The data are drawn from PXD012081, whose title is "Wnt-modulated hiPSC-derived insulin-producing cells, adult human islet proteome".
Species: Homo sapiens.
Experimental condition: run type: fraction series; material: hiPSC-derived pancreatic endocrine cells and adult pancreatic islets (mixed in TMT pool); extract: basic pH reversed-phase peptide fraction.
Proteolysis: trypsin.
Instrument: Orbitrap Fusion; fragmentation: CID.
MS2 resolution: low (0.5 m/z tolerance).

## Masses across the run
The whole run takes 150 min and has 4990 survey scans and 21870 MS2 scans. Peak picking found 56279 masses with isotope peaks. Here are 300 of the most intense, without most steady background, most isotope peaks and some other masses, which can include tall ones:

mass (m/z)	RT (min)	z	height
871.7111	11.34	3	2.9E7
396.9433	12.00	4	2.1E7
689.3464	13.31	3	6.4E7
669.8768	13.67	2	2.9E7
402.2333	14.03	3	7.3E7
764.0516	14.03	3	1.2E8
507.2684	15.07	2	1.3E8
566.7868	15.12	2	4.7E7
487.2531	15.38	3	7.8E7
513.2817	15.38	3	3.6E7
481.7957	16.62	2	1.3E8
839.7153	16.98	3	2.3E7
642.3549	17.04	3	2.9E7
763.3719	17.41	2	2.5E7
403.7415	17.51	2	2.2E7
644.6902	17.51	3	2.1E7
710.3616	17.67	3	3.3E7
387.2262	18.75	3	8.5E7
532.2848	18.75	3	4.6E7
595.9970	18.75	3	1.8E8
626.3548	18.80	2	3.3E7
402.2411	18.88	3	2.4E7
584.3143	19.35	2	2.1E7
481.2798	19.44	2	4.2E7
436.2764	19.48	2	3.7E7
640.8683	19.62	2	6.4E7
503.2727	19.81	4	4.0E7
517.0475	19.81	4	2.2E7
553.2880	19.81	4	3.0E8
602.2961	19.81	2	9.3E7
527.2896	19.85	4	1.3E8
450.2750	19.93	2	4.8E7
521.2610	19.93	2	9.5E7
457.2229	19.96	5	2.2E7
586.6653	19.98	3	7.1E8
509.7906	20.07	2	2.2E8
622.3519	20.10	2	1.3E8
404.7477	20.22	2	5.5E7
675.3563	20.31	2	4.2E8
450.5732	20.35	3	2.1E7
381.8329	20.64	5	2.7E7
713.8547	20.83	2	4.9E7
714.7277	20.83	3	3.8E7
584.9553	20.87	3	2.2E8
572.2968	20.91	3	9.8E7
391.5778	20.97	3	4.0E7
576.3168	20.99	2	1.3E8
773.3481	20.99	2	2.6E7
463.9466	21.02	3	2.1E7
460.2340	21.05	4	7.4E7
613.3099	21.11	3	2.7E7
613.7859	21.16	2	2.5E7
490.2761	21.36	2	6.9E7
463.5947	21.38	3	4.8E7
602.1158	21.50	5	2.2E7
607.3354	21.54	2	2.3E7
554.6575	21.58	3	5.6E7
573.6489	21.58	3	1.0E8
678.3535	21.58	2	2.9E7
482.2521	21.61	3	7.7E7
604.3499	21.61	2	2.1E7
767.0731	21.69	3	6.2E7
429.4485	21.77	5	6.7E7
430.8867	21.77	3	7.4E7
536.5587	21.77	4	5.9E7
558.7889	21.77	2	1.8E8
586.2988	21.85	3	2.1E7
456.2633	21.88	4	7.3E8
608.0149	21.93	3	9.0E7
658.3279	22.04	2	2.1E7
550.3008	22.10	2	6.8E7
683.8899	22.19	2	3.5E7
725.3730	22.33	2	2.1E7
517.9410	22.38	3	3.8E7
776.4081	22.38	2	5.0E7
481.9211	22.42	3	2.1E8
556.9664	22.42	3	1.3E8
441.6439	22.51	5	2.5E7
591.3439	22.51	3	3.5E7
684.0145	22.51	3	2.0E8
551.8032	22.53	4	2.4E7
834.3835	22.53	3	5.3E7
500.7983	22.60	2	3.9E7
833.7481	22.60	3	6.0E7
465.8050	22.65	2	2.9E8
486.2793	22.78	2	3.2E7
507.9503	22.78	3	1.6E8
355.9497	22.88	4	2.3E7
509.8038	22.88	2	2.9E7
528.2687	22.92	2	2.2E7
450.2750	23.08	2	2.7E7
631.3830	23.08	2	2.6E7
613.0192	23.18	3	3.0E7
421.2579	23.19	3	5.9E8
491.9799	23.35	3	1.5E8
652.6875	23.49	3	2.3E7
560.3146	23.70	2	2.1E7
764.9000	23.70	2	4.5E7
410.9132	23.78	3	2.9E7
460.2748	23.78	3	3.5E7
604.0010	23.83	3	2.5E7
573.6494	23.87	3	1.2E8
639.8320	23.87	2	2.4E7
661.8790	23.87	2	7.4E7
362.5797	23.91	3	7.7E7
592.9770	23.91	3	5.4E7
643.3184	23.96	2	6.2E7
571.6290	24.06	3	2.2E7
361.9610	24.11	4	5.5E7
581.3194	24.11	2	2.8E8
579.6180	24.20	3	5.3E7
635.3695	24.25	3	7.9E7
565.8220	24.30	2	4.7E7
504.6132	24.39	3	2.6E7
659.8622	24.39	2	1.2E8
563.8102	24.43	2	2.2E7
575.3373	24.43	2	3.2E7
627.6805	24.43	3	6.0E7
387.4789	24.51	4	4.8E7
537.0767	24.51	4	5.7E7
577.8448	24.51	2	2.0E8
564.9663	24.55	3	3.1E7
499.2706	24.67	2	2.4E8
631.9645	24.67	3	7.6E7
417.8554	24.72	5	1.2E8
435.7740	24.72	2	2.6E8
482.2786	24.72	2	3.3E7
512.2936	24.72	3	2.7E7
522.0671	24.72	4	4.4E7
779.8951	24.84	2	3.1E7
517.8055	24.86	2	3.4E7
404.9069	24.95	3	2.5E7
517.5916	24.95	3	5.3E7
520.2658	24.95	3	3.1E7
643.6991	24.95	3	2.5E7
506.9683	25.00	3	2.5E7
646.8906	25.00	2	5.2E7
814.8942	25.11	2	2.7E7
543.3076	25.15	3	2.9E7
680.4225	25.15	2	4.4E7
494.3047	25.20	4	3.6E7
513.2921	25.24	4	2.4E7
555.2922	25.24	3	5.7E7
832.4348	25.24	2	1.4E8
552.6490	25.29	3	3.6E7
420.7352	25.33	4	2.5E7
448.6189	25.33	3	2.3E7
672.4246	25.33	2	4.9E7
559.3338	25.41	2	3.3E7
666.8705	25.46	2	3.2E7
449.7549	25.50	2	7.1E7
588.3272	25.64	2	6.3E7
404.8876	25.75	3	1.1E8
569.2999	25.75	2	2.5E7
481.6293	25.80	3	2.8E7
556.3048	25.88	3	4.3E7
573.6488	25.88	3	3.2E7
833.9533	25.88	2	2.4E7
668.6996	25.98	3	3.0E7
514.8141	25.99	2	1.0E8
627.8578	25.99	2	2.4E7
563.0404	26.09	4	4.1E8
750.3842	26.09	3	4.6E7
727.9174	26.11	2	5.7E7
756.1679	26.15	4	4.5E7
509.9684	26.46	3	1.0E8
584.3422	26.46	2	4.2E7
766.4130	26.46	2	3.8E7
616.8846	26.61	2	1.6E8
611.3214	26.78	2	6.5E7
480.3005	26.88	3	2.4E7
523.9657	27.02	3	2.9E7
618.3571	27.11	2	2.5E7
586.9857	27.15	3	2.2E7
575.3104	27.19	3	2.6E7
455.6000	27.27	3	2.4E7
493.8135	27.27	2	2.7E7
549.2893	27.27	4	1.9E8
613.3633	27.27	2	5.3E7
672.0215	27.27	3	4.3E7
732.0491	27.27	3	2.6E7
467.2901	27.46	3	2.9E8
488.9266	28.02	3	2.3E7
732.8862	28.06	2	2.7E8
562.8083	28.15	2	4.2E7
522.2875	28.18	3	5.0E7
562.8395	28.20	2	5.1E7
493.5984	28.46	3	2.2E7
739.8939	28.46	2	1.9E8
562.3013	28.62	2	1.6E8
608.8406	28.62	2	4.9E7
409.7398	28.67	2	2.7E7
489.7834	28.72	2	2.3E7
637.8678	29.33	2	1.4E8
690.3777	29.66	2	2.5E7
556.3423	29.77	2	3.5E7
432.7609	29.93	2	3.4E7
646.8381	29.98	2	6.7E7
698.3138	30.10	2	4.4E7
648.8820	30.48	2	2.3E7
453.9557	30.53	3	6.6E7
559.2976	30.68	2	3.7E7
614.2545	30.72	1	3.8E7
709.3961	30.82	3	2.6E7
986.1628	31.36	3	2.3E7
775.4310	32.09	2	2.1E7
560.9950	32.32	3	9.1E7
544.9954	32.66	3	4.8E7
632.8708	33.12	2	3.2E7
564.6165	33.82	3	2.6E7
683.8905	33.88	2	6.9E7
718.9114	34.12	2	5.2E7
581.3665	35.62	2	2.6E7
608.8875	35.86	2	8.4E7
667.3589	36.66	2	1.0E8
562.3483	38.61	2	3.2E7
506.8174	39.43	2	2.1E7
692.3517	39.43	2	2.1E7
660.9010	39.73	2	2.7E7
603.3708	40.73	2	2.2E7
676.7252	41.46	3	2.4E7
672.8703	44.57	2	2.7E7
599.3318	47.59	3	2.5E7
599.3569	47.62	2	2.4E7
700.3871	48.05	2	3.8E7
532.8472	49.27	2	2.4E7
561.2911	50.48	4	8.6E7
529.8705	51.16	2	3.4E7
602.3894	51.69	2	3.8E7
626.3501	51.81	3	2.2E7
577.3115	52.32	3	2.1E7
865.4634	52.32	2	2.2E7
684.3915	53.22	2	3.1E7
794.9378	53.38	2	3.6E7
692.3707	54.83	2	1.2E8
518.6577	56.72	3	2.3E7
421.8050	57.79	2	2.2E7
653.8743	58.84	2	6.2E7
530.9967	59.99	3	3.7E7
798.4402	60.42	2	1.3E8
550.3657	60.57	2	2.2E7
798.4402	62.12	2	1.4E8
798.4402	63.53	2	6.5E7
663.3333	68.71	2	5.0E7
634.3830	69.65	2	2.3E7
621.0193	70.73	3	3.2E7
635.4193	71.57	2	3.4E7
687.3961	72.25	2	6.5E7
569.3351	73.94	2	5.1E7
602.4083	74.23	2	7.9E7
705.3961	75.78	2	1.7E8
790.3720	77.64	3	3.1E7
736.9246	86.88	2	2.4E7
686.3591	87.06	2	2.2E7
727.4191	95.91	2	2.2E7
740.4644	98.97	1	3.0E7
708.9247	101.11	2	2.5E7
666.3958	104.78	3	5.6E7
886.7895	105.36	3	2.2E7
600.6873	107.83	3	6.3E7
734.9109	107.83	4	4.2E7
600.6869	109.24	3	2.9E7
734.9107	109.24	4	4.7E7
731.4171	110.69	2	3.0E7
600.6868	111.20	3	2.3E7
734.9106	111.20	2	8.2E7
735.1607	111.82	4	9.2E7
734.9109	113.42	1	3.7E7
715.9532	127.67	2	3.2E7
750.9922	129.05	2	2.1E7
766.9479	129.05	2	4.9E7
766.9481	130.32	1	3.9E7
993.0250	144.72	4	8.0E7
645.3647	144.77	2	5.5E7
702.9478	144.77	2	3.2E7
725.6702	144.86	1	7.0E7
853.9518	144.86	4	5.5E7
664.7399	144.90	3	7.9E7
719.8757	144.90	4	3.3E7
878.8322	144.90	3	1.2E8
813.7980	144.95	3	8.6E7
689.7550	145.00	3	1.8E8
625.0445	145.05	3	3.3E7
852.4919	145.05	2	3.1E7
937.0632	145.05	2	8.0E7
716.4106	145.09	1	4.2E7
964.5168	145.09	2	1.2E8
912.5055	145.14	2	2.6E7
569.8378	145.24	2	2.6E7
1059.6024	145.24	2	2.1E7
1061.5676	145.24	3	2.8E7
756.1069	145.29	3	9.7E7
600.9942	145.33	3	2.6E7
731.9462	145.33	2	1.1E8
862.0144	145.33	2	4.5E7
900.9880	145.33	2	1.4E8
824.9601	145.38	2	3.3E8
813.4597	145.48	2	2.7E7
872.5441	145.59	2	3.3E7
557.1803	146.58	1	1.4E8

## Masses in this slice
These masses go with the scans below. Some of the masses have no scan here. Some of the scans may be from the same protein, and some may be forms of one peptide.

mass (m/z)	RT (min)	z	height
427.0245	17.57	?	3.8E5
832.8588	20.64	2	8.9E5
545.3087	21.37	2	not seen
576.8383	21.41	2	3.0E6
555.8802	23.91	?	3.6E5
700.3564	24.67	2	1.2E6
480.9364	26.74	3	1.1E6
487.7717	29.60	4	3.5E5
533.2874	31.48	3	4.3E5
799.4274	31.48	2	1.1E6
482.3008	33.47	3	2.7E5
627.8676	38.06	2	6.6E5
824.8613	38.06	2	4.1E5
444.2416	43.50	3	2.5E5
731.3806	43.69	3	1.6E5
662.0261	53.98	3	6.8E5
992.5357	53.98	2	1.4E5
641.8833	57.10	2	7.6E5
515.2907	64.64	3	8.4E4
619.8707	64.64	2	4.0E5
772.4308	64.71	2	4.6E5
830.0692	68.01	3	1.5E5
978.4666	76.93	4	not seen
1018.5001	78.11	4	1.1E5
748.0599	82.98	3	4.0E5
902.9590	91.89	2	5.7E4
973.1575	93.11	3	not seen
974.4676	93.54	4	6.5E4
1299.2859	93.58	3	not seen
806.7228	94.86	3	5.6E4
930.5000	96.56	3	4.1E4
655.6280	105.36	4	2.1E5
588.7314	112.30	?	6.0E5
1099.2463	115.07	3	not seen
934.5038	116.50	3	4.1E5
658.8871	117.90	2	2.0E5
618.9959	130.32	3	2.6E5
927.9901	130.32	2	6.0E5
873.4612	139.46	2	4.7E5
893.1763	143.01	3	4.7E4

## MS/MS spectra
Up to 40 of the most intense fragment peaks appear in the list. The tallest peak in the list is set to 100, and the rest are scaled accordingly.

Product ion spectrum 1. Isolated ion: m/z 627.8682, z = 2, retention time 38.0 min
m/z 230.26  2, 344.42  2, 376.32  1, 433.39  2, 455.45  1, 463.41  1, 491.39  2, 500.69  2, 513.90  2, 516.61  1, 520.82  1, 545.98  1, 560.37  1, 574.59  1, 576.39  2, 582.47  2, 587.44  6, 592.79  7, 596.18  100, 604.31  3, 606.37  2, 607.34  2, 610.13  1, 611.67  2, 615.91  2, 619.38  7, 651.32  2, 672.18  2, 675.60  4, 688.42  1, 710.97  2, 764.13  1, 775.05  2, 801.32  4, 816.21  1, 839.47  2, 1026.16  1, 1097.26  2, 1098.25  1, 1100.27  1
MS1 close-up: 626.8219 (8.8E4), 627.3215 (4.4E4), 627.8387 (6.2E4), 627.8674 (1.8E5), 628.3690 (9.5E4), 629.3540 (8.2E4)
Explained peaks: b3-NH3 (587.44), b4 (675.60), b3 (604.31), b2 (491.39)
Shortlist:
#1 [+229.1629]-NFIAM[+15.9949]GK[+229.1629] 90%

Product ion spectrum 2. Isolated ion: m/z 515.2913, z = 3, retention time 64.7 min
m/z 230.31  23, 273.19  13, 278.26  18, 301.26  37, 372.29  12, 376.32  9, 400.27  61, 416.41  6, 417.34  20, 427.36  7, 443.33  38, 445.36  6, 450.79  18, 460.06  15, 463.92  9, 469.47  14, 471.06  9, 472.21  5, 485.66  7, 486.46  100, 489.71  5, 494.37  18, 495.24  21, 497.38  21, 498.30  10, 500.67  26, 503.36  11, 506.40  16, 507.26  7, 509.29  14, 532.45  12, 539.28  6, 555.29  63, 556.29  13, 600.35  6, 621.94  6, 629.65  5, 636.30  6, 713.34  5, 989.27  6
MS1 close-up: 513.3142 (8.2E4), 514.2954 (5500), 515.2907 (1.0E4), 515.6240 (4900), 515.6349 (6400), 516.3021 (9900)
Explained peaks: y9++ (486.46), y5 (555.29), b7++ (495.24), b6-H2O++ (450.79), y5++ (278.26), b6++ (460.06), precursor-H2O+++ (509.29), y5 13C (556.29), b9++ (600.35), y7 (713.34)
Shortlist:
#1 [+229.1629]-LTEEESAPIGIR 85%
#2 anything else 15%

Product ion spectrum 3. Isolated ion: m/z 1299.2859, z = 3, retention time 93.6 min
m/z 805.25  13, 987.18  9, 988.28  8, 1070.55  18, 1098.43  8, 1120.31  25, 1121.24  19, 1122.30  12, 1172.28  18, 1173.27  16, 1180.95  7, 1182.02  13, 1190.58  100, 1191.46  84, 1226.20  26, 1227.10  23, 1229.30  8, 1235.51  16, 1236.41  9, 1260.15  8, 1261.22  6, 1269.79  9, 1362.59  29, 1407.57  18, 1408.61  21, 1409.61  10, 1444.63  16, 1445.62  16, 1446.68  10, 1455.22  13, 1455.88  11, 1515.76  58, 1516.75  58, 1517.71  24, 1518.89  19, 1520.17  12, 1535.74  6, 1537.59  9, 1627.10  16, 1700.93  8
Explained peaks: y21++ (1190.58), b14 13C (1516.75), b14 (1515.76), y26++ (1362.59), y22++ (1226.20), y8 (1120.31), y8 13C (1121.24), b9 (1172.28), y11 (1407.57), b9 13C (1173.27), y9 (1235.51), y28-H2O++ (1445.62), b13 (1444.63), y5 (805.25), y23++ (1269.79), b7 (987.18), y9 13C (1236.41), y19++ (1098.43), b10 (1229.30), b23++ (1180.95), y12 (1535.74)
Shortlist:
#1 [+229.1629]-EEGVSQQGQGAGSAPSGSGSSWVQGDDPSMSLTQK[+229.1629] as its M+1 isotope 65%
#2 [+229.1629]-EEGVSQQGQ[+0.9840]GAGSAPSGSGSSWVQGDDPSMSLTQK[+229.1629] 10%
#3 [+229.1629]-EEGVSQ[+0.9840]QGQGAGSAPSGSGSSWVQGDDPSMSLTQK[+229.1629] 5%
#4 [+229.1629]-EEGVSQQ[+0.9840]GQGAGSAPSGSGSSWVQGDDPSMSLTQK[+229.1629] 5%
#5 anything else 15%

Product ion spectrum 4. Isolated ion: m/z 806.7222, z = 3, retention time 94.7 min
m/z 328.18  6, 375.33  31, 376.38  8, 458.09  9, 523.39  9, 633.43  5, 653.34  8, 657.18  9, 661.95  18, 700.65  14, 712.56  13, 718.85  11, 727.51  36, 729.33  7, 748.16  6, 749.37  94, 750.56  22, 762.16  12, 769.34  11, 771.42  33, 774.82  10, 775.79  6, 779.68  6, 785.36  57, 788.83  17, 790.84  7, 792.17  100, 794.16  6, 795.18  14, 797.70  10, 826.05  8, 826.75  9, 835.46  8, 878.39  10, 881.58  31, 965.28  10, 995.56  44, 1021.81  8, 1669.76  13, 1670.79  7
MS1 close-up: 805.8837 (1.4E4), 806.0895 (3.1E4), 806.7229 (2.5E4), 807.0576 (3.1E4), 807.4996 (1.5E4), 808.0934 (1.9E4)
Explained peaks: y4 (749.37), b7 (995.56), b11++ (727.51), b6 (881.58), y4++ (375.33), y4 13C (750.56), b10++ (661.95), y10++ (712.56), b13 (1669.76), b12-H2O++ (762.16), y11++ (769.34), y6 (965.28), y5 (878.39), y2 (523.39), b13++ (835.46), b16++ (1021.81), b13 13C (1670.79), b4 (633.43)
Shortlist:
#1 [+229.1629]-SQSTTFNPDDMSEPEFK[+229.1629] 99%

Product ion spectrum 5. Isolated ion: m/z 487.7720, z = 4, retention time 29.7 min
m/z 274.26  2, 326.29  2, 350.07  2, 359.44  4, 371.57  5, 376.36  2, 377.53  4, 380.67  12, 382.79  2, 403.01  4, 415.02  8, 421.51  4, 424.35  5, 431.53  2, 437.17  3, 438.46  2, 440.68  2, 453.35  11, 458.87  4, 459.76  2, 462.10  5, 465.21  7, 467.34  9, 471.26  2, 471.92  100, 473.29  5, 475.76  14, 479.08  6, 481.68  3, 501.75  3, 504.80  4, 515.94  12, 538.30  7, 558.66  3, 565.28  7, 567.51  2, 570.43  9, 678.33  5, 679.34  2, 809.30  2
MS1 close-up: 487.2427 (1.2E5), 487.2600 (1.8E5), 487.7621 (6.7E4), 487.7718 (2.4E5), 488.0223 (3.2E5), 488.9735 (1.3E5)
Explained peaks: b6+++ (380.67), b4++ (453.35), b6++ (570.43), y4 (565.28), y5 (678.33), y3 (437.17), y6 (809.30), y5 13C (679.34)
Shortlist:
#1 [+229.1629]-M[+15.9949]GNK[+229.1629]PHMIQVYR 98%

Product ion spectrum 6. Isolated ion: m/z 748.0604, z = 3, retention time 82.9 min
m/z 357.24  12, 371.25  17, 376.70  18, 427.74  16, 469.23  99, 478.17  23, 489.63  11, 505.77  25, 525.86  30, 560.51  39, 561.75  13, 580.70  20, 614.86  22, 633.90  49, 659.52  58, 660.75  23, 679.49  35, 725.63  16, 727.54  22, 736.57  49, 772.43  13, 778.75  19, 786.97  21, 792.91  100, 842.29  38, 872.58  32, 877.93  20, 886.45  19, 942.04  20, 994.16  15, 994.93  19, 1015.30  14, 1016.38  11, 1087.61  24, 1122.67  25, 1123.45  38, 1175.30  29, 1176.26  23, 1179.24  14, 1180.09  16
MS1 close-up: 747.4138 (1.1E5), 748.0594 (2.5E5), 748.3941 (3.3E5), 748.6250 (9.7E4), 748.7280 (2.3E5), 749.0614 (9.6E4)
Explained peaks: y6 (659.52), y5 (560.51), b12++ (842.29), b6++ (478.17), b13++ (877.93), y8 (886.45), y7 (772.43), y4 (489.63)
Shortlist:
#1 [+229.1629]-VNHC[+57.0215]LTIC[+57.0215]ENIVAQSVR 99%

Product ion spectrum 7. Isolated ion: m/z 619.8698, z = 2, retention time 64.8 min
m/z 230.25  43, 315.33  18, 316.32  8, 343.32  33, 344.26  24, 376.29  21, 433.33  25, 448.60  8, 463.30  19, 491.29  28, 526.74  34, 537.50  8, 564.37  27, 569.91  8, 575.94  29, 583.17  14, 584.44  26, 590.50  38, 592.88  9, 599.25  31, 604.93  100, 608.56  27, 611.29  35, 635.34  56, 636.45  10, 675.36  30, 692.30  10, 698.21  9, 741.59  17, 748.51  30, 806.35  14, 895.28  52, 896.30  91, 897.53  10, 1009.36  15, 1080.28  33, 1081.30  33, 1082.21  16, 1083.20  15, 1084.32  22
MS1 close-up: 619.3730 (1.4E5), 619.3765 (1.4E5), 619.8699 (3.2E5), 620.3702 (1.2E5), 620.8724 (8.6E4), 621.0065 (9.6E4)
Explained peaks: y4 (635.34), precursor-H2O++ (611.29), y5 (748.51), b4 (675.36), b2 (491.29), y3 (564.37), y2 (433.33), b1 (344.26), y1 (376.29), a2 (463.30), b5 (806.35), y4 13C (636.45)
Shortlist:
#1 [+229.1629]-NFIAMGK[+229.1629] 99%

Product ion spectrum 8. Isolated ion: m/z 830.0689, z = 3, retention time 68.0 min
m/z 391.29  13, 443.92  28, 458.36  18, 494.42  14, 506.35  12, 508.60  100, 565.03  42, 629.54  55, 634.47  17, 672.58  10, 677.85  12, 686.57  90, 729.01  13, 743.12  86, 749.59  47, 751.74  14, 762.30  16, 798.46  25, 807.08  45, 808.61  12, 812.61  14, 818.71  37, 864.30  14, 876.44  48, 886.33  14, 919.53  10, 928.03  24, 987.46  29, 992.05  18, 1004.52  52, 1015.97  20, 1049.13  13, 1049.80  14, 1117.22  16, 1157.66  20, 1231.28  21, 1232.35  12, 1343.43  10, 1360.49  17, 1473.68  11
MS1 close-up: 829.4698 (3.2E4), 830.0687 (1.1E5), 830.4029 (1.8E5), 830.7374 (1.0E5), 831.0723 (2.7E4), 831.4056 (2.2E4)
Explained peaks: b6++ (508.60), b9++ (686.57), b10++ (743.12), b8++ (629.54), y8 (1004.52), y7 (876.44), b4 (749.59), b11++ (807.08), b7++ (565.03), y8-NH3 or a6 (987.46), b5++ (443.92), b13++ (928.03), y16++ (1015.97), b17++ (1157.66), b14++ (992.05), b2 (458.36), y5 (634.47), y11 (1360.49), y6 (762.30), b5 (886.33), b12++ (864.30), b15++ (1049.80), y3 (391.29), y4 (506.35), y12 (1473.68)
Shortlist:
#1 [+229.1629]-LDYQHEIENLQNQQDSER 99%

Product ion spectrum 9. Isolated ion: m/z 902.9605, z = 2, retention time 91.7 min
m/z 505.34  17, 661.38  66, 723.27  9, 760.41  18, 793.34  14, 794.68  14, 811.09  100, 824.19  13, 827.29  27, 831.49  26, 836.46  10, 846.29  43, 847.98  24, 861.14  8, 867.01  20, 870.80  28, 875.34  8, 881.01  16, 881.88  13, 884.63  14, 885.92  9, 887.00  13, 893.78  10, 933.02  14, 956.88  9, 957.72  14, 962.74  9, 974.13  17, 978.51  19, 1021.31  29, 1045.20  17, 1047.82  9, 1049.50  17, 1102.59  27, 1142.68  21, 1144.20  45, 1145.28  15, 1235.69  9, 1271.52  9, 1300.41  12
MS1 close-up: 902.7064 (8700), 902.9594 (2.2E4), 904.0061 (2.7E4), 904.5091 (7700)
Explained peaks: y13++ (811.09), y4 (661.38), y14++ (846.29), b8 (827.29), y6 (831.49), y7 (978.51), y5 (760.41), y8 (1049.50), y2 (505.34), b13 (1300.41), precursor-H2O++ (893.78)
Shortlist:
#1 [+42.0106]-AAPC[+57.0215]EGQAFAVGVEK[+229.1629] 99%

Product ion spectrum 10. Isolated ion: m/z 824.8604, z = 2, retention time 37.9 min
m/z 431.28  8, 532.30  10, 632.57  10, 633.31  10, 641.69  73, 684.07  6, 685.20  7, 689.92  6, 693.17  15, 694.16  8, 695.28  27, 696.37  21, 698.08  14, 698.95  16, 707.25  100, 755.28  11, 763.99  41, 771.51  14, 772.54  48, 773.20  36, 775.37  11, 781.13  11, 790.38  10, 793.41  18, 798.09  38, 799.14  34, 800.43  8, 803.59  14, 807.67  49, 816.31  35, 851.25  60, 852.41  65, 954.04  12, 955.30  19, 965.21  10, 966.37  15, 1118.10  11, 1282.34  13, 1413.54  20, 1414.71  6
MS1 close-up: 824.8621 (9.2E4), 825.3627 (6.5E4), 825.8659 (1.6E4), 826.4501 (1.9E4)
Explained peaks: b6 (851.25), y7 (798.09), b4 (695.28), y9 (954.04), y7-NH3 (781.13), b7 (965.21), b3 (532.30), b2 (431.28), y6 (684.07)
Shortlist:
#1 [+229.1629]-NSTYGVNSNDMMS 90%

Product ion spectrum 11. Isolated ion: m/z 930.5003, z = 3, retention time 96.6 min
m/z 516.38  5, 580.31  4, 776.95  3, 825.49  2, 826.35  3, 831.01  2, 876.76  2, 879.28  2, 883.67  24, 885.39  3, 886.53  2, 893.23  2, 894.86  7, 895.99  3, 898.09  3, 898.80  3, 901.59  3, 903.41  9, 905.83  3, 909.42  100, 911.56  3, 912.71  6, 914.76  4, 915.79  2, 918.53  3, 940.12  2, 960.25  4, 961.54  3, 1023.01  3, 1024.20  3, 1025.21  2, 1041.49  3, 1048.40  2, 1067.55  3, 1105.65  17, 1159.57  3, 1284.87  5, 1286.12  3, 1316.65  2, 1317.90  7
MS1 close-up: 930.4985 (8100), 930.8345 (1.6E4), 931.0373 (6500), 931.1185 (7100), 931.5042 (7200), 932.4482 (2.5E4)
Explained peaks: b11++ (883.67), b15++ (1105.65), y3 (580.31), y16++ (1159.57), y14++ (1041.49), y6 (911.56), b12++ (940.12)
Shortlist:
#1 [+229.1629]-LEHVVEEEK[+229.1629]VDISEDGM[+15.9949]K[+229.1629] 90%

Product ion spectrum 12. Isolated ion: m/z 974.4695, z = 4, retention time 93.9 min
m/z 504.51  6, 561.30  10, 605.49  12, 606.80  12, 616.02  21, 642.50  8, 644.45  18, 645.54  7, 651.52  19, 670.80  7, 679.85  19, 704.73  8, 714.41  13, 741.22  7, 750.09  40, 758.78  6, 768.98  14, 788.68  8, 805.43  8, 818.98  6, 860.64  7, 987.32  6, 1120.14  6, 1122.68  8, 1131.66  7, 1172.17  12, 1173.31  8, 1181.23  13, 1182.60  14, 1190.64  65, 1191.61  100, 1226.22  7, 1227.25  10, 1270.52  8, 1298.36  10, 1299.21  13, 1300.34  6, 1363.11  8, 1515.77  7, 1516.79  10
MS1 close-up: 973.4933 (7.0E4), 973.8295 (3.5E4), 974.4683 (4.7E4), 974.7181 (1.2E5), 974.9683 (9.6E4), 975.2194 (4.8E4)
Explained peaks: y21++ (1190.64), b4 (644.45), y3 (605.49), y24++ (1298.36), y8++ (561.30), y11++ (704.73), y5 (805.43), y22++ (1226.22), b14 (1515.77), b4 13C (645.54), b7 (987.32), y2 (504.51)
Shortlist:
#1 [+229.1629]-EEGVSQQGQGAGSAPSGSGSSWVQGDDPSMSLTQK[+229.1629] 90%

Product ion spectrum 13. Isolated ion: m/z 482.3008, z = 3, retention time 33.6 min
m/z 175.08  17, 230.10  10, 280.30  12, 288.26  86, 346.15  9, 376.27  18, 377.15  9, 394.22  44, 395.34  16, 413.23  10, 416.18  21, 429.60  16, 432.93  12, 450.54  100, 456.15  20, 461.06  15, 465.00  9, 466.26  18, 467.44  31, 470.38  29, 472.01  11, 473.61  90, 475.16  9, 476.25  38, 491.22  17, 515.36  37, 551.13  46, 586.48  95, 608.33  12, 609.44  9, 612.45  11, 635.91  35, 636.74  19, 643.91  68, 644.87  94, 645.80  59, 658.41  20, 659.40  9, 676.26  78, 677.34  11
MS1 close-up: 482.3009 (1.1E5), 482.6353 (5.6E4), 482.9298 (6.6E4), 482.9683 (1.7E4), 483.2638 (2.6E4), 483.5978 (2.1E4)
Explained peaks: b4++ (450.54), b7++ (586.48), b6++ (551.13), y7++ or b3++ (394.22), precursor-H2O+++ (476.25), b5++ (515.36), b8++ (635.91), y4 (416.18), b2 or y6 (658.41), y1 (175.08), y8++ (429.60)
Shortlist:
#1 [+229.1629]-K[+229.1629]AELEAAVR 99%

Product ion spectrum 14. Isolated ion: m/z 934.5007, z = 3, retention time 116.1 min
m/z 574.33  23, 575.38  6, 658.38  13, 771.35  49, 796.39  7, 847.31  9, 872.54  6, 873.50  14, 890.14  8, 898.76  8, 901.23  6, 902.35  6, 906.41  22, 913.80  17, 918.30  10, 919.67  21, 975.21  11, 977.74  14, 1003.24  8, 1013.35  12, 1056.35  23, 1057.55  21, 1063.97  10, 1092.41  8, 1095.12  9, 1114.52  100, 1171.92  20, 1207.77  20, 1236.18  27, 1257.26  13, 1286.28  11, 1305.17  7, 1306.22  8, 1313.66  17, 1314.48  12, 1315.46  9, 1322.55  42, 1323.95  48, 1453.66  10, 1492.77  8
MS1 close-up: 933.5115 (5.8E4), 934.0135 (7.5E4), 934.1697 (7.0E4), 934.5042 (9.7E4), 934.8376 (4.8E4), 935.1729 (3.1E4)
Explained peaks: y21++ (1114.52), y24++ (1236.18), y10 (1056.35), b4 (574.33), y22++ (1171.92), y23++ or b22++ (1207.77), y16++ (913.80), y18++ (977.74), b15++ (873.50), y19++ (1013.35), b9 (975.21), b8 (918.30), y20++ (1063.97), b7 (847.31), b17++ (1003.24), y8 (796.39), b24-H2O++ (1305.17), b4 13C (575.38)
Shortlist:
#1 [+229.1629]-TGADTTAAGPLFQ[+0.9840]QRPYPSPGAVLR 45%
#2 [+229.1629]-TGADTTAAGPLFQQ[+0.9840]RPYPSPGAVLR 40%
The site of the modification is ambiguous.

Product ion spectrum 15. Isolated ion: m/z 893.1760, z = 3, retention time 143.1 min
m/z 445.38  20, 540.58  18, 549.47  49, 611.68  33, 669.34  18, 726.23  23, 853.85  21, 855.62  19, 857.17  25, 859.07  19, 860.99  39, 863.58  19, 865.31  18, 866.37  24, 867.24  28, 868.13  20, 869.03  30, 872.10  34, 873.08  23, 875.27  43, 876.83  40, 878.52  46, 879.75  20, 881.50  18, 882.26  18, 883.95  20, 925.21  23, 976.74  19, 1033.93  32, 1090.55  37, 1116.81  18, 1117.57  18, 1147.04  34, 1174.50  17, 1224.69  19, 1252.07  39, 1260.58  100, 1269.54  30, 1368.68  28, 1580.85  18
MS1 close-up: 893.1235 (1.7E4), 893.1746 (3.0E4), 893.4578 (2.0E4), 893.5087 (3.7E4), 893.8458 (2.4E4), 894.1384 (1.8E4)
Explained peaks: y7++ (549.47), y14++ (876.83), b21++ (1252.07), b18++ (1090.55), b19++ (1147.04), y9 (1269.54), y10 (1368.68), b8 (925.21), b16++ or y5 (855.62), b15 or y12-H2O (1580.85), y19++ (1117.57), y21++ (1174.50)
Shortlist:
#1 [+229.1629]-TGGPPTQGPGMVVGDELK[+229.1629]IPIR 99%

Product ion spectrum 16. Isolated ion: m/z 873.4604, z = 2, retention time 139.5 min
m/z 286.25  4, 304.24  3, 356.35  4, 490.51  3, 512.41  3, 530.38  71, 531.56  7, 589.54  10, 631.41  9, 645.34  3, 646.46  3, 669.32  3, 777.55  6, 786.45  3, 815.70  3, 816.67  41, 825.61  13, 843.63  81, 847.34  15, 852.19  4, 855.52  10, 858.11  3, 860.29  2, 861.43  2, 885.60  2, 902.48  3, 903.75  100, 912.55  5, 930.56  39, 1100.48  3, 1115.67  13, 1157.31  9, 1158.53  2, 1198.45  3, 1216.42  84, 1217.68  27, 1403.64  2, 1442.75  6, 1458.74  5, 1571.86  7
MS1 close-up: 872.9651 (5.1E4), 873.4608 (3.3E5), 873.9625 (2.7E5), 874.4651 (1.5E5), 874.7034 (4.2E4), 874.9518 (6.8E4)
Explained peaks: b8 (1115.67), y5 (631.41), b12 (1571.86), b11 (1458.74)
Shortlist:
#1 [+229.1629]-DTEGLIQEIN[+0.9840]DLR 30%
#2 anything else 70%

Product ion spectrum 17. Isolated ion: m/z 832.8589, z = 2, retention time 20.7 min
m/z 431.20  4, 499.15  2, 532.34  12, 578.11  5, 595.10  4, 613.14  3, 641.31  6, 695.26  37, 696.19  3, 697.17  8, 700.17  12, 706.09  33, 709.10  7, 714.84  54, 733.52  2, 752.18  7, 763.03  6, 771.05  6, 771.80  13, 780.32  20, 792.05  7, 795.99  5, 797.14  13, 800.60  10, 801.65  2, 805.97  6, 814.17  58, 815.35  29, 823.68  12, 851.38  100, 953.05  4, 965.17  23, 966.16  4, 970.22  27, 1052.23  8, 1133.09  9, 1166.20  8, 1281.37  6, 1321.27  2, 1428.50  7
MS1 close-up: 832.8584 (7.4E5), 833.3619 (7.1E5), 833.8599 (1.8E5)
Relative to scan 10, the neutral mass is about 16.00 Da heavier. Shared peaks include scan 10's b2, b3, b4, b6 and b7. Shifted by that mass: that scan's y6 to 700.17, y7 to 814.17, y9 to 970.22.
Explained peaks: b6 (851.38), y7 (814.17), b4 (695.26), y7 13C (815.35), y9 (970.22), b7 (965.17), y7-NH3 (797.14), precursor-H2O++ (823.68), y6 (700.17), b3 (532.34), y10 (1133.09), b8 (1052.23), b9 (1166.20), b11 (1428.50), b5 (752.18), b10 (1281.37), y7-H2O (795.99), b2 (431.20), b7 13C (966.16), y5-H2O (595.10), y5 (613.14), b4 13C (696.19), y4 (499.15), y12 (1321.27)
Shortlist:
#1 [+229.1629]-NSTYGVNSNDM[+15.9949]MS 98%

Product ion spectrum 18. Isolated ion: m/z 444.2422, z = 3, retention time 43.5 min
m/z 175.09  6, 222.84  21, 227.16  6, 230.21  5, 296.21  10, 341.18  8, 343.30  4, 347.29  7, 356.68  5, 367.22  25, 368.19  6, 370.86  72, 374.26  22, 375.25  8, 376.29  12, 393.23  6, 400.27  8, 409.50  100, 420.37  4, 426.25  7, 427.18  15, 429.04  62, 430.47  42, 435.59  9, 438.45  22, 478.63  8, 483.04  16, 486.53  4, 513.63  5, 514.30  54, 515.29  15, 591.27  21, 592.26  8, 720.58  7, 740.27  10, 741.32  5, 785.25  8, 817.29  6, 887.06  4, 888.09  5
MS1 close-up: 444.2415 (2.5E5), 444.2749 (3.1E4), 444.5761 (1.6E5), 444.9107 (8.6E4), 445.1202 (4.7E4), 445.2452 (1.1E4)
Explained peaks: y7++ (409.50), b4++ (370.86), b2 (514.30), b1 (367.22), precursor-H2O+++ (438.45), y4++ (222.84), y5 (591.27), y8++ (483.04), b2 13C (515.29), y4-NH3 (427.18), b4 (740.27), y5++ (296.21), y5 13C (592.26), y7-H2O++ (400.27), y4-H2O (426.25), y3 (347.29), y1 (175.09), b1 13C (368.19), y7 (817.29), b4 13C (741.32)
Shortlist:
#1 [+229.1629]-HFPEFPATR 99%

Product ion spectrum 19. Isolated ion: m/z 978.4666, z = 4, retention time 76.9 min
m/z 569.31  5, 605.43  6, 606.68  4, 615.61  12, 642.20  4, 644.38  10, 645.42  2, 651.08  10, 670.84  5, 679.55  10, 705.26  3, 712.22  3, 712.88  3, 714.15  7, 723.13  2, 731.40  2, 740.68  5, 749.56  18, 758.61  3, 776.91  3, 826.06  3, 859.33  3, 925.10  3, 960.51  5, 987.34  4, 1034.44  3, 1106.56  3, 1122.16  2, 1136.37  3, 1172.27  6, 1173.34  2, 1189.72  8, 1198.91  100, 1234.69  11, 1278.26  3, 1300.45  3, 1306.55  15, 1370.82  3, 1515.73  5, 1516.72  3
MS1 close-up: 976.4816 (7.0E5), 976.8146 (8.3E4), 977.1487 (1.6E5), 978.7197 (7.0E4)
Compared with scan 12, this peptide measures about 15.99 Da heavier. The peaks in common include scan 12's b4, b7, b14 and y3. Moved by the same mass, divided by the ion's charge: that scan's y21++ to 1198.91, y24++ to 1306.55.
Explained peaks: y21++ (1198.91), y24++ (1306.55), b4 (644.38), b12++ (679.55), b11++ (651.08), y21-H2O++ (1189.72), y3 (605.43), b14 (1515.73), b7 (987.34), b6 (859.33), y8 (1136.37), y13++ (826.06), b14 13C (1516.72), y11++ (712.22), b11 (1300.45), y19++ (1106.56), y17++ (1034.44), b4 13C (645.42), b5 (731.40)
Shortlist:
#1 [+229.1629]-EEGVSQQGQGAGSAPSGSGSSWVQGDDPSM[+15.9949]SLTQK[+229.1629] 90%

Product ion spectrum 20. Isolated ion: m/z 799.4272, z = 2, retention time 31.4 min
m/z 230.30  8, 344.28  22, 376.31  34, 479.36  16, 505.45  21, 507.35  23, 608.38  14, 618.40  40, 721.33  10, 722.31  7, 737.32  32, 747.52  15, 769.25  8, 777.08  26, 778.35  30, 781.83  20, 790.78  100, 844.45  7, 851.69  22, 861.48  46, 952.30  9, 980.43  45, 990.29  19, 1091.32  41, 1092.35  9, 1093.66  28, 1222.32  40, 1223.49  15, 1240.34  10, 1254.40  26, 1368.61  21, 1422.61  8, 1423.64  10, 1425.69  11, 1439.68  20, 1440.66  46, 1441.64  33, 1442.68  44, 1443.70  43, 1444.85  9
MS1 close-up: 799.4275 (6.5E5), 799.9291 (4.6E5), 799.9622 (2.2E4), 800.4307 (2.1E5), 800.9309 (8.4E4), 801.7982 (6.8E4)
Explained peaks: precursor-H2O++ (790.78), y5 (861.48), b6 (980.43), y7 (1091.32), y3 (618.40), y1 (376.31), b4 (737.32), b7 (1093.66), y8 (1254.40), b2 (507.35), b1 (344.28), y2 (505.45), y6 (990.29), a2 (479.36), y4 (747.52), b3 (608.38), y7 13C (1092.35), y5-NH3 (844.45)
Shortlist:
#1 [+229.1629]-NYTENELEK[+229.1629] 99%

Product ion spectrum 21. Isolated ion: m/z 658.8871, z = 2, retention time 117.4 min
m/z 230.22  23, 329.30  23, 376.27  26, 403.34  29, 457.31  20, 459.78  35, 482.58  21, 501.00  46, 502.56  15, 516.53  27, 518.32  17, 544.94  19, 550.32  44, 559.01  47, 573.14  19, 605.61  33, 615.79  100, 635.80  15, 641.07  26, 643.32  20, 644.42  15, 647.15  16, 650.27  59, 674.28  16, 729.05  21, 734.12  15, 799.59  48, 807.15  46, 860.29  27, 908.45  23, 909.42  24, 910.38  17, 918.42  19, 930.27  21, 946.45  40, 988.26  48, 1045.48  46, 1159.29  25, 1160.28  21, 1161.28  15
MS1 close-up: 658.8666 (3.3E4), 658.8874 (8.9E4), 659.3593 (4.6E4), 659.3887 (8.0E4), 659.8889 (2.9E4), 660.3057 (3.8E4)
Explained peaks: precursor-H2O++ (650.27), y8 (988.26), b5 (799.59), b7 (1045.48), b6 (946.45), y7 (860.29), b1 (329.30), b2 (457.31), b3 (643.32), a6 (918.42), y4 (518.32), y6 (674.28)
Shortlist:
#1 [+229.1629]-VQWGVFVPR 99%

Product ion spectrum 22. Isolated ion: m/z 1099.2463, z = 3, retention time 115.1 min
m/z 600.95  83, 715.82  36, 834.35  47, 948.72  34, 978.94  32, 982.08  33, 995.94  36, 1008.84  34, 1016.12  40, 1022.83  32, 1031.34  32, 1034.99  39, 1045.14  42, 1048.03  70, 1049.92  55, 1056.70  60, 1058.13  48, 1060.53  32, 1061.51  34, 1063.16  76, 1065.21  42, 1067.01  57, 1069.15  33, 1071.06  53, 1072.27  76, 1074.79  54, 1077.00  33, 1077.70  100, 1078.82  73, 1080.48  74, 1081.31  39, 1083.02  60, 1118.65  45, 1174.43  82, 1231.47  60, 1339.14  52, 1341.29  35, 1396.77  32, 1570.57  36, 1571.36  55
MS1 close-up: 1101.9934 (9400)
Explained peaks: b8++ (600.95), b20++ (1231.47), y5 (834.35), b18++ (1118.65), y20++ (1341.29), b15++ (982.08), y7 (1060.53), b23++ (1396.77)
Shortlist:
#1 [+229.1629]-GAGAELK[+229.1629]DTQ[+0.9840]SPSTC[+57.0215]SEGLLGWSQK[+229.1629] 20%
#2 [+229.1629]-GAGAELK[+229.1629]DTQSPSTC[+57.0215]SEGLLGWSQK[+229.1629] as its M+1 isotope 20%
#3 anything else 60%
The extra dalton could be deamidation or an isotope peak.

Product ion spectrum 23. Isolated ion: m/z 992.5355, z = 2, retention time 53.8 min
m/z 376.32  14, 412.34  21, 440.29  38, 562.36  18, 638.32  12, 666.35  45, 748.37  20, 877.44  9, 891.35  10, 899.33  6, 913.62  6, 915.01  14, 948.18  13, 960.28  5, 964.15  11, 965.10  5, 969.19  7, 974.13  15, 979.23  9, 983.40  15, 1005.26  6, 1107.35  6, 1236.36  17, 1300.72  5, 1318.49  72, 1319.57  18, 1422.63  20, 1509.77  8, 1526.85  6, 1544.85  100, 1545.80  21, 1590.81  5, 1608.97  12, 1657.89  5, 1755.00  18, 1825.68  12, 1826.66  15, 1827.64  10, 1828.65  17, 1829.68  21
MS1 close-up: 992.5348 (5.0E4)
Explained peaks: y12 (1544.85), y10 (1318.49), b4 (666.35), b2 (440.29), y12 13C (1545.80), a2 (412.34), b11 (1422.63), y5 (748.37), y3 (562.36), y10 13C (1319.57), b9 (1236.36), precursor-H2O++ (983.40), y1 (376.32), b13 (1608.97), a4 (638.32), y6 (877.44), b12 (1509.77), y12-H2O (1526.85), y7 (1005.26), b8 (1107.35), b13-H2O (1590.81), y10-H2O (1300.72), y13 (1657.89)
Shortlist:
#1 [+229.1629]-PLPEPSEQEGESVK[+229.1629] 99%

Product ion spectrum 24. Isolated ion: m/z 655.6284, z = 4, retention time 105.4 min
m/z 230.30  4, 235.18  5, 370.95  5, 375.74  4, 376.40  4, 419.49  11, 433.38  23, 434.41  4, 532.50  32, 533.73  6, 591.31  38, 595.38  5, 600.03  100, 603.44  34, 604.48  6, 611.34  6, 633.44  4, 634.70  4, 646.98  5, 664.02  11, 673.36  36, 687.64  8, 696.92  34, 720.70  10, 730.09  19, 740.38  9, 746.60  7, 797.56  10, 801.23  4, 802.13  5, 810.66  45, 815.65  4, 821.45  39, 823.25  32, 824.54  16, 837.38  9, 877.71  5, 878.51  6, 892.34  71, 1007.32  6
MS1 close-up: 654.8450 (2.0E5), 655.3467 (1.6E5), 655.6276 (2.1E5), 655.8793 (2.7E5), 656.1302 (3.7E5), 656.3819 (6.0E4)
Explained peaks: -
Shortlist: unknown

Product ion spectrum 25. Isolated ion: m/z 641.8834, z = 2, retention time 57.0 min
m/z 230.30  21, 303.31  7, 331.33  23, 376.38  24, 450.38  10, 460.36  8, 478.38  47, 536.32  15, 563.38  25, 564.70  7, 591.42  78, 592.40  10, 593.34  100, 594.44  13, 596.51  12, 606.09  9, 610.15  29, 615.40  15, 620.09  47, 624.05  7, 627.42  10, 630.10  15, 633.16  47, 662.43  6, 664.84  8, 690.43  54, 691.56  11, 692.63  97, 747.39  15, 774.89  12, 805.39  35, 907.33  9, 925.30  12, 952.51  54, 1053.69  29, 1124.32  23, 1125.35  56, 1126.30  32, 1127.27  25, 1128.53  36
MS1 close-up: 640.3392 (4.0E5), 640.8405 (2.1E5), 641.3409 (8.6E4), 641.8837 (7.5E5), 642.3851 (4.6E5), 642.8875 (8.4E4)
Explained peaks: y3 (593.34), y4 (692.63), b3 (591.42), b4 (690.43), y6 (952.51), precursor-H2O++ (633.16), b2 (478.38), y5 (805.39), a3 (563.38), y1 (376.38), b1 (331.33), y2 (536.32), b5 (747.39), y3 13C (594.44), b4 13C (691.56), a2 (450.38), b3 13C (592.40), b6 (907.33), b2-H2O (460.36), a1 (303.31), a4 (662.43)
Shortlist:
#1 [+229.1629]-TFIVGC[+57.0215]K[+229.1629] 99%

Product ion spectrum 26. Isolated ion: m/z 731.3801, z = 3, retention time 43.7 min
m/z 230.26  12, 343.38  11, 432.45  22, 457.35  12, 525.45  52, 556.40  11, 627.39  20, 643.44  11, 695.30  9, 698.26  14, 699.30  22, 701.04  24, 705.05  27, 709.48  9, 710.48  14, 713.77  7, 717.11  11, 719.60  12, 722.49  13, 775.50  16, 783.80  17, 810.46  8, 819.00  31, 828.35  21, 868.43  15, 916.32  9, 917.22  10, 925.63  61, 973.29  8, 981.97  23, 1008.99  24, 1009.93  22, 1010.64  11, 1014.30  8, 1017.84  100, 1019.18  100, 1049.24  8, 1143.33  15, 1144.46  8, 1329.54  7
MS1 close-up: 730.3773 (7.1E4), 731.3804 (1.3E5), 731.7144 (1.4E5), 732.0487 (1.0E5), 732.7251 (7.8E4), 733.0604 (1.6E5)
Explained peaks: y14++ (925.63), y7++ (525.45), y12++ (819.00), y5++ (432.45), b6 (828.35), y11++ (775.50), b8 (1143.33), y13++ (868.43), b2 (457.35), b4 (643.44), b1 (343.38), b3 (556.40), b6-H2O or y12-NH3++ (810.46), b7 (1014.30), b8 13C (1144.46), y7 (1049.24), b10 (1329.54)
Shortlist:
#1 [+229.1629]-INVSGQWEGEC[+57.0215]NGK[+229.1629]R 99%

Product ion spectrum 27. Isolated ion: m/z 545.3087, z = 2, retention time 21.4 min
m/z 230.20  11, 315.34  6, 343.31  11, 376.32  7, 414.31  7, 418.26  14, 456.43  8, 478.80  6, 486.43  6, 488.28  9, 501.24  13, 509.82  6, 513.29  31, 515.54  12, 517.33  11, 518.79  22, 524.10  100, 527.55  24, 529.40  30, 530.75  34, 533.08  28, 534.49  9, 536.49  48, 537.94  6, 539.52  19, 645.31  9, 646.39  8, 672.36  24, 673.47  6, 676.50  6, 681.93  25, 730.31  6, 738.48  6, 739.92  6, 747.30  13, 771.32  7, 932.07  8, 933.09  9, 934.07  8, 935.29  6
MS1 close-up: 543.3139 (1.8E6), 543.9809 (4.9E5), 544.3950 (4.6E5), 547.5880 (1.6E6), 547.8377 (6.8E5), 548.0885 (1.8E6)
Explained peaks: precursor-H2O++ (536.49), b4 (672.36), y4 (418.26), y7 (747.30), b1 (343.31), b2 (414.31), b5 (771.32), y7-NH3 (730.31), b4 13C (673.47), a1 (315.34), y6 (676.50)
Shortlist:
#1 [+229.1629]-LAEEVSGR 95%

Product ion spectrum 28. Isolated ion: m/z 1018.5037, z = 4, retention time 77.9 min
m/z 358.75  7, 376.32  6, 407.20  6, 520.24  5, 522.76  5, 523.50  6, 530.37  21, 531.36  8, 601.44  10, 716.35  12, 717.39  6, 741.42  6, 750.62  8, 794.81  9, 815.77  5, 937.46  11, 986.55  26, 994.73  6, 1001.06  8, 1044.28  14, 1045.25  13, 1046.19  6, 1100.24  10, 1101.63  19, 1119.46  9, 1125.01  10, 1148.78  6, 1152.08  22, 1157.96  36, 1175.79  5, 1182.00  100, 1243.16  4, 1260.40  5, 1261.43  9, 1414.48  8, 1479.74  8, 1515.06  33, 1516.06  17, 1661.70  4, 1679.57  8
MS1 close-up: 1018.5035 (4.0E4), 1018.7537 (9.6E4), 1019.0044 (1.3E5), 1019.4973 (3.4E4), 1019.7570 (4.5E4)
Explained peaks: y33+++ or b32+++ (1157.96), b27+++ (986.55), y3 (530.37), b4 (716.35), b26+++ (937.46), y4 or b3 (601.44), b31+++ (1125.01), b12++ (794.81), y32+++ or b20++ (1119.46), y3 13C (531.36), b4++ (358.75), b5++ (407.20), y1 (376.32), b4 13C (717.39), y8++ (522.76)
Shortlist:
#1 [+229.1629]-SRQDPGTDRTEDSGLAAGPPEAAGENFAPC[+57.0215]SVAPGK[+229.1629] 90%

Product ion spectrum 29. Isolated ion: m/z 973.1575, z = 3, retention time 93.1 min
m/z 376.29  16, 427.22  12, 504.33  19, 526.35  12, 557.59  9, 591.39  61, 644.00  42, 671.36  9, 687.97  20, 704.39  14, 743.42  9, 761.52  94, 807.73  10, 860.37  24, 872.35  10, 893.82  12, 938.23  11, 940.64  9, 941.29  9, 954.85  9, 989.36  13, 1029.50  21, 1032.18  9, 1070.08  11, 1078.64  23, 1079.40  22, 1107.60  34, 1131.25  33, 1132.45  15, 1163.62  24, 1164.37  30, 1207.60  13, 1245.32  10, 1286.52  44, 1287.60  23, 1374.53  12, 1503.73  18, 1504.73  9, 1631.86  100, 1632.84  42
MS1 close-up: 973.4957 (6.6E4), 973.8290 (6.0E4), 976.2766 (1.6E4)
Explained peaks: b12 (1631.86), y5 (761.52), y3 (591.39), y10 (1286.52), b12 13C (1632.84), y10++ (644.00), b18++ (1107.60), b19++ (1164.37), y6 (860.37), y10 13C (1287.60), b16++ (1029.50), b10++ (687.97), y2 (504.33), b11 (1503.73), y1 (376.29), y4 (704.39), b20++ (1207.60), y7 (989.36), y14++ (893.82), b10 (1374.53), b17-H2O++ (1070.08), b6 (872.35), b4 (671.36), b11 13C (1504.73), y5-H2O or b11-H2O++ (743.42)
Shortlist:
#1 [+229.1629]-LDVNSNC[+57.0215]VNEEQPEAEVGISQK[+229.1629] 99%

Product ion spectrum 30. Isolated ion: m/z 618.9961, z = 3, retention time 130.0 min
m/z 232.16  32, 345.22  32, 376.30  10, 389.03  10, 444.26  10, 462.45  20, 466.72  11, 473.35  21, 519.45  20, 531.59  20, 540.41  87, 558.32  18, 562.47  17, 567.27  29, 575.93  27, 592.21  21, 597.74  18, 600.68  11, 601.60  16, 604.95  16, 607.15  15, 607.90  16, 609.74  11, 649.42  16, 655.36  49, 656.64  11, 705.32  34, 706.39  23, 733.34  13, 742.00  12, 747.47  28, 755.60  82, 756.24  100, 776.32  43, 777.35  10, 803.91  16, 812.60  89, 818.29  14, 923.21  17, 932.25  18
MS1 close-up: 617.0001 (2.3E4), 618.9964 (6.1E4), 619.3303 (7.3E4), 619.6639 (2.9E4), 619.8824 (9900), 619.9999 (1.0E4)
Explained peaks: b11++ (756.24), b12++ (812.60), b7++ (540.41), b4 (655.36), y7 (776.32), y6 (705.32), y3 (345.22), y2 (232.16), b8++ (575.93), y9++ (519.45), y8++ (462.45), y5 (558.32), b9++ (649.42), b5 (818.29), y10++ (600.68), y7 13C (777.35), y4 (444.26)
Shortlist:
#1 [+229.1629]-LPSQYNFAM[+15.9949]NVLGR 99%

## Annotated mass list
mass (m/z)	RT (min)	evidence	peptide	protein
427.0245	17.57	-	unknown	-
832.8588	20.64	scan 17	[+229.1629]-NSTYGVNSNDM[+15.9949]MS	XPO7
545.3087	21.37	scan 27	[+229.1629]-LAEEVSGR	IGSF3
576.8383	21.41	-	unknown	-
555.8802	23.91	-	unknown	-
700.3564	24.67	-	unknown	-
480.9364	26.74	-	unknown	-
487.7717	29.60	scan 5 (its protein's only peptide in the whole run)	[+229.1629]-M[+15.9949]GNK[+229.1629]PHMIQVYR	ATP13A1 (rests on one peptide)
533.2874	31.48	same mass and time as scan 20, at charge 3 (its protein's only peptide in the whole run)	[+229.1629]-NYTENELEK[+229.1629]	GLUD2 (rests on one peptide)
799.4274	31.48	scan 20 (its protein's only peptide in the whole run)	[+229.1629]-NYTENELEK[+229.1629]	GLUD2 (rests on one peptide)
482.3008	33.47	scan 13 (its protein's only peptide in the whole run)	[+229.1629]-K[+229.1629]AELEAAVR	RPAP2 (rests on one peptide)
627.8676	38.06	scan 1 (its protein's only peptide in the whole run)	[+229.1629]-NFIAM[+15.9949]GK[+229.1629]	BAIAP2 (rests on one peptide)
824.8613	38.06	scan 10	[+229.1629]-NSTYGVNSNDMMS	XPO7
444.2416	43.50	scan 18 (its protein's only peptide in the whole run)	[+229.1629]-HFPEFPATR	CCDC50 (rests on one peptide)
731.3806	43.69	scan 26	[+229.1629]-INVSGQWEGEC[+57.0215]NGK[+229.1629]R	CRK
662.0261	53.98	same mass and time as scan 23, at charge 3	[+229.1629]-PLPEPSEQEGESVK[+229.1629]	FLYWCH2 (or a close relative)
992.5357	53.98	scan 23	[+229.1629]-PLPEPSEQEGESVK[+229.1629]	FLYWCH2 (or a close relative)
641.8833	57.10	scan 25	[+229.1629]-TFIVGC[+57.0215]K[+229.1629]	WDR75
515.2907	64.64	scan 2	[+229.1629]-LTEEESAPIGIR	IGSF3
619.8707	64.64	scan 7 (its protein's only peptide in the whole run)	[+229.1629]-NFIAMGK[+229.1629]	BAIAP2 (rests on one peptide)
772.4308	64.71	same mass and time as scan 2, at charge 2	[+229.1629]-LTEEESAPIGIR	IGSF3
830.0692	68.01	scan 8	[+229.1629]-LDYQHEIENLQNQQDSER	CLIP1
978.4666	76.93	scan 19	[+229.1629]-EEGVSQQGQGAGSAPSGSGSSWVQGDDPSM[+15.9949]SLTQK[+229.1629]	TNKS1BP1
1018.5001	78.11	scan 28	[+229.1629]-SRQDPGTDRTEDSGLAAGPPEAAGENFAPC[+57.0215]SVAPGK[+229.1629]	FLYWCH2
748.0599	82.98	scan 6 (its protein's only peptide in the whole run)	[+229.1629]-VNHC[+57.0215]LTIC[+57.0215]ENIVAQSVR	HTT (rests on one peptide)
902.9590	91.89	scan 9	[+42.0106]-AAPC[+57.0215]EGQAFAVGVEK[+229.1629]	ZC3HC1
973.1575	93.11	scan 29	[+229.1629]-LDVNSNC[+57.0215]VNEEQPEAEVGISQK[+229.1629]	ANKMY2
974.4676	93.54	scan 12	[+229.1629]-EEGVSQQGQGAGSAPSGSGSSWVQGDDPSMSLTQK[+229.1629]	TNKS1BP1
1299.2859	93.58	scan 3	[+229.1629]-EEGVSQQGQGAGSAPSGSGSSWVQGDDPSMSLTQK[+229.1629] as its M+1 isotope (modification uncertain)	TNKS1BP1
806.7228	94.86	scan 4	[+229.1629]-SQSTTFNPDDMSEPEFK[+229.1629]	PPFIBP1
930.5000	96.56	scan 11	[+229.1629]-LEHVVEEEK[+229.1629]VDISEDGM[+15.9949]K[+229.1629]	RFC5
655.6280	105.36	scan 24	unknown	-
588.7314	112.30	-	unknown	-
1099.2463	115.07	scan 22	[+229.1629]-GAGAELK[+229.1629]DTQ[+0.9840]SPSTC[+57.0215]SEGLLGWSQK[+229.1629] (only a guess)	TNKS1BP1, if the peptide is right
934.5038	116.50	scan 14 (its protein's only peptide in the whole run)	[+229.1629]-TGADTTAAGPLFQ[+0.9840]QRPYPSPGAVLR (site uncertain)	PQBP1 (rests on one peptide)
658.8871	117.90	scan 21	[+229.1629]-VQWGVFVPR	WDR75
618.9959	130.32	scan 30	[+229.1629]-LPSQYNFAM[+15.9949]NVLGR	NUP210
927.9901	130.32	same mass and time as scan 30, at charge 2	[+229.1629]-LPSQYNFAM[+15.9949]NVLGR	NUP210
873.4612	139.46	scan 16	[+229.1629]-DTEGLIQEIN[+0.9840]DLR (only a guess)	PPFIBP1, if the peptide is right
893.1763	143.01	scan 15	[+229.1629]-TGGPPTQGPGMVVGDELK[+229.1629]IPIR	SEC23B

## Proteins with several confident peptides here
- Scans 2 and 27: 2 peptides of Immunoglobulin superfamily member 3 (IGSF3, O75054). These scans cover residues 798-805 and 1096-1107 of its 1194 residues.
- Scans 21 and 25: 2 peptides of WD repeat-containing protein 75 (WDR75, Q8IWA0). These scans cover residues 95-101 and 629-637 of its 830 residues.
- Scans 23 and 28: 2 peptides of FLYWCH family member 2 (FLYWCH2, Q96CP2). These scans cover residues 2-15 and 103-138 of its 140 residues. 1 of the peptides could also come from a close relative.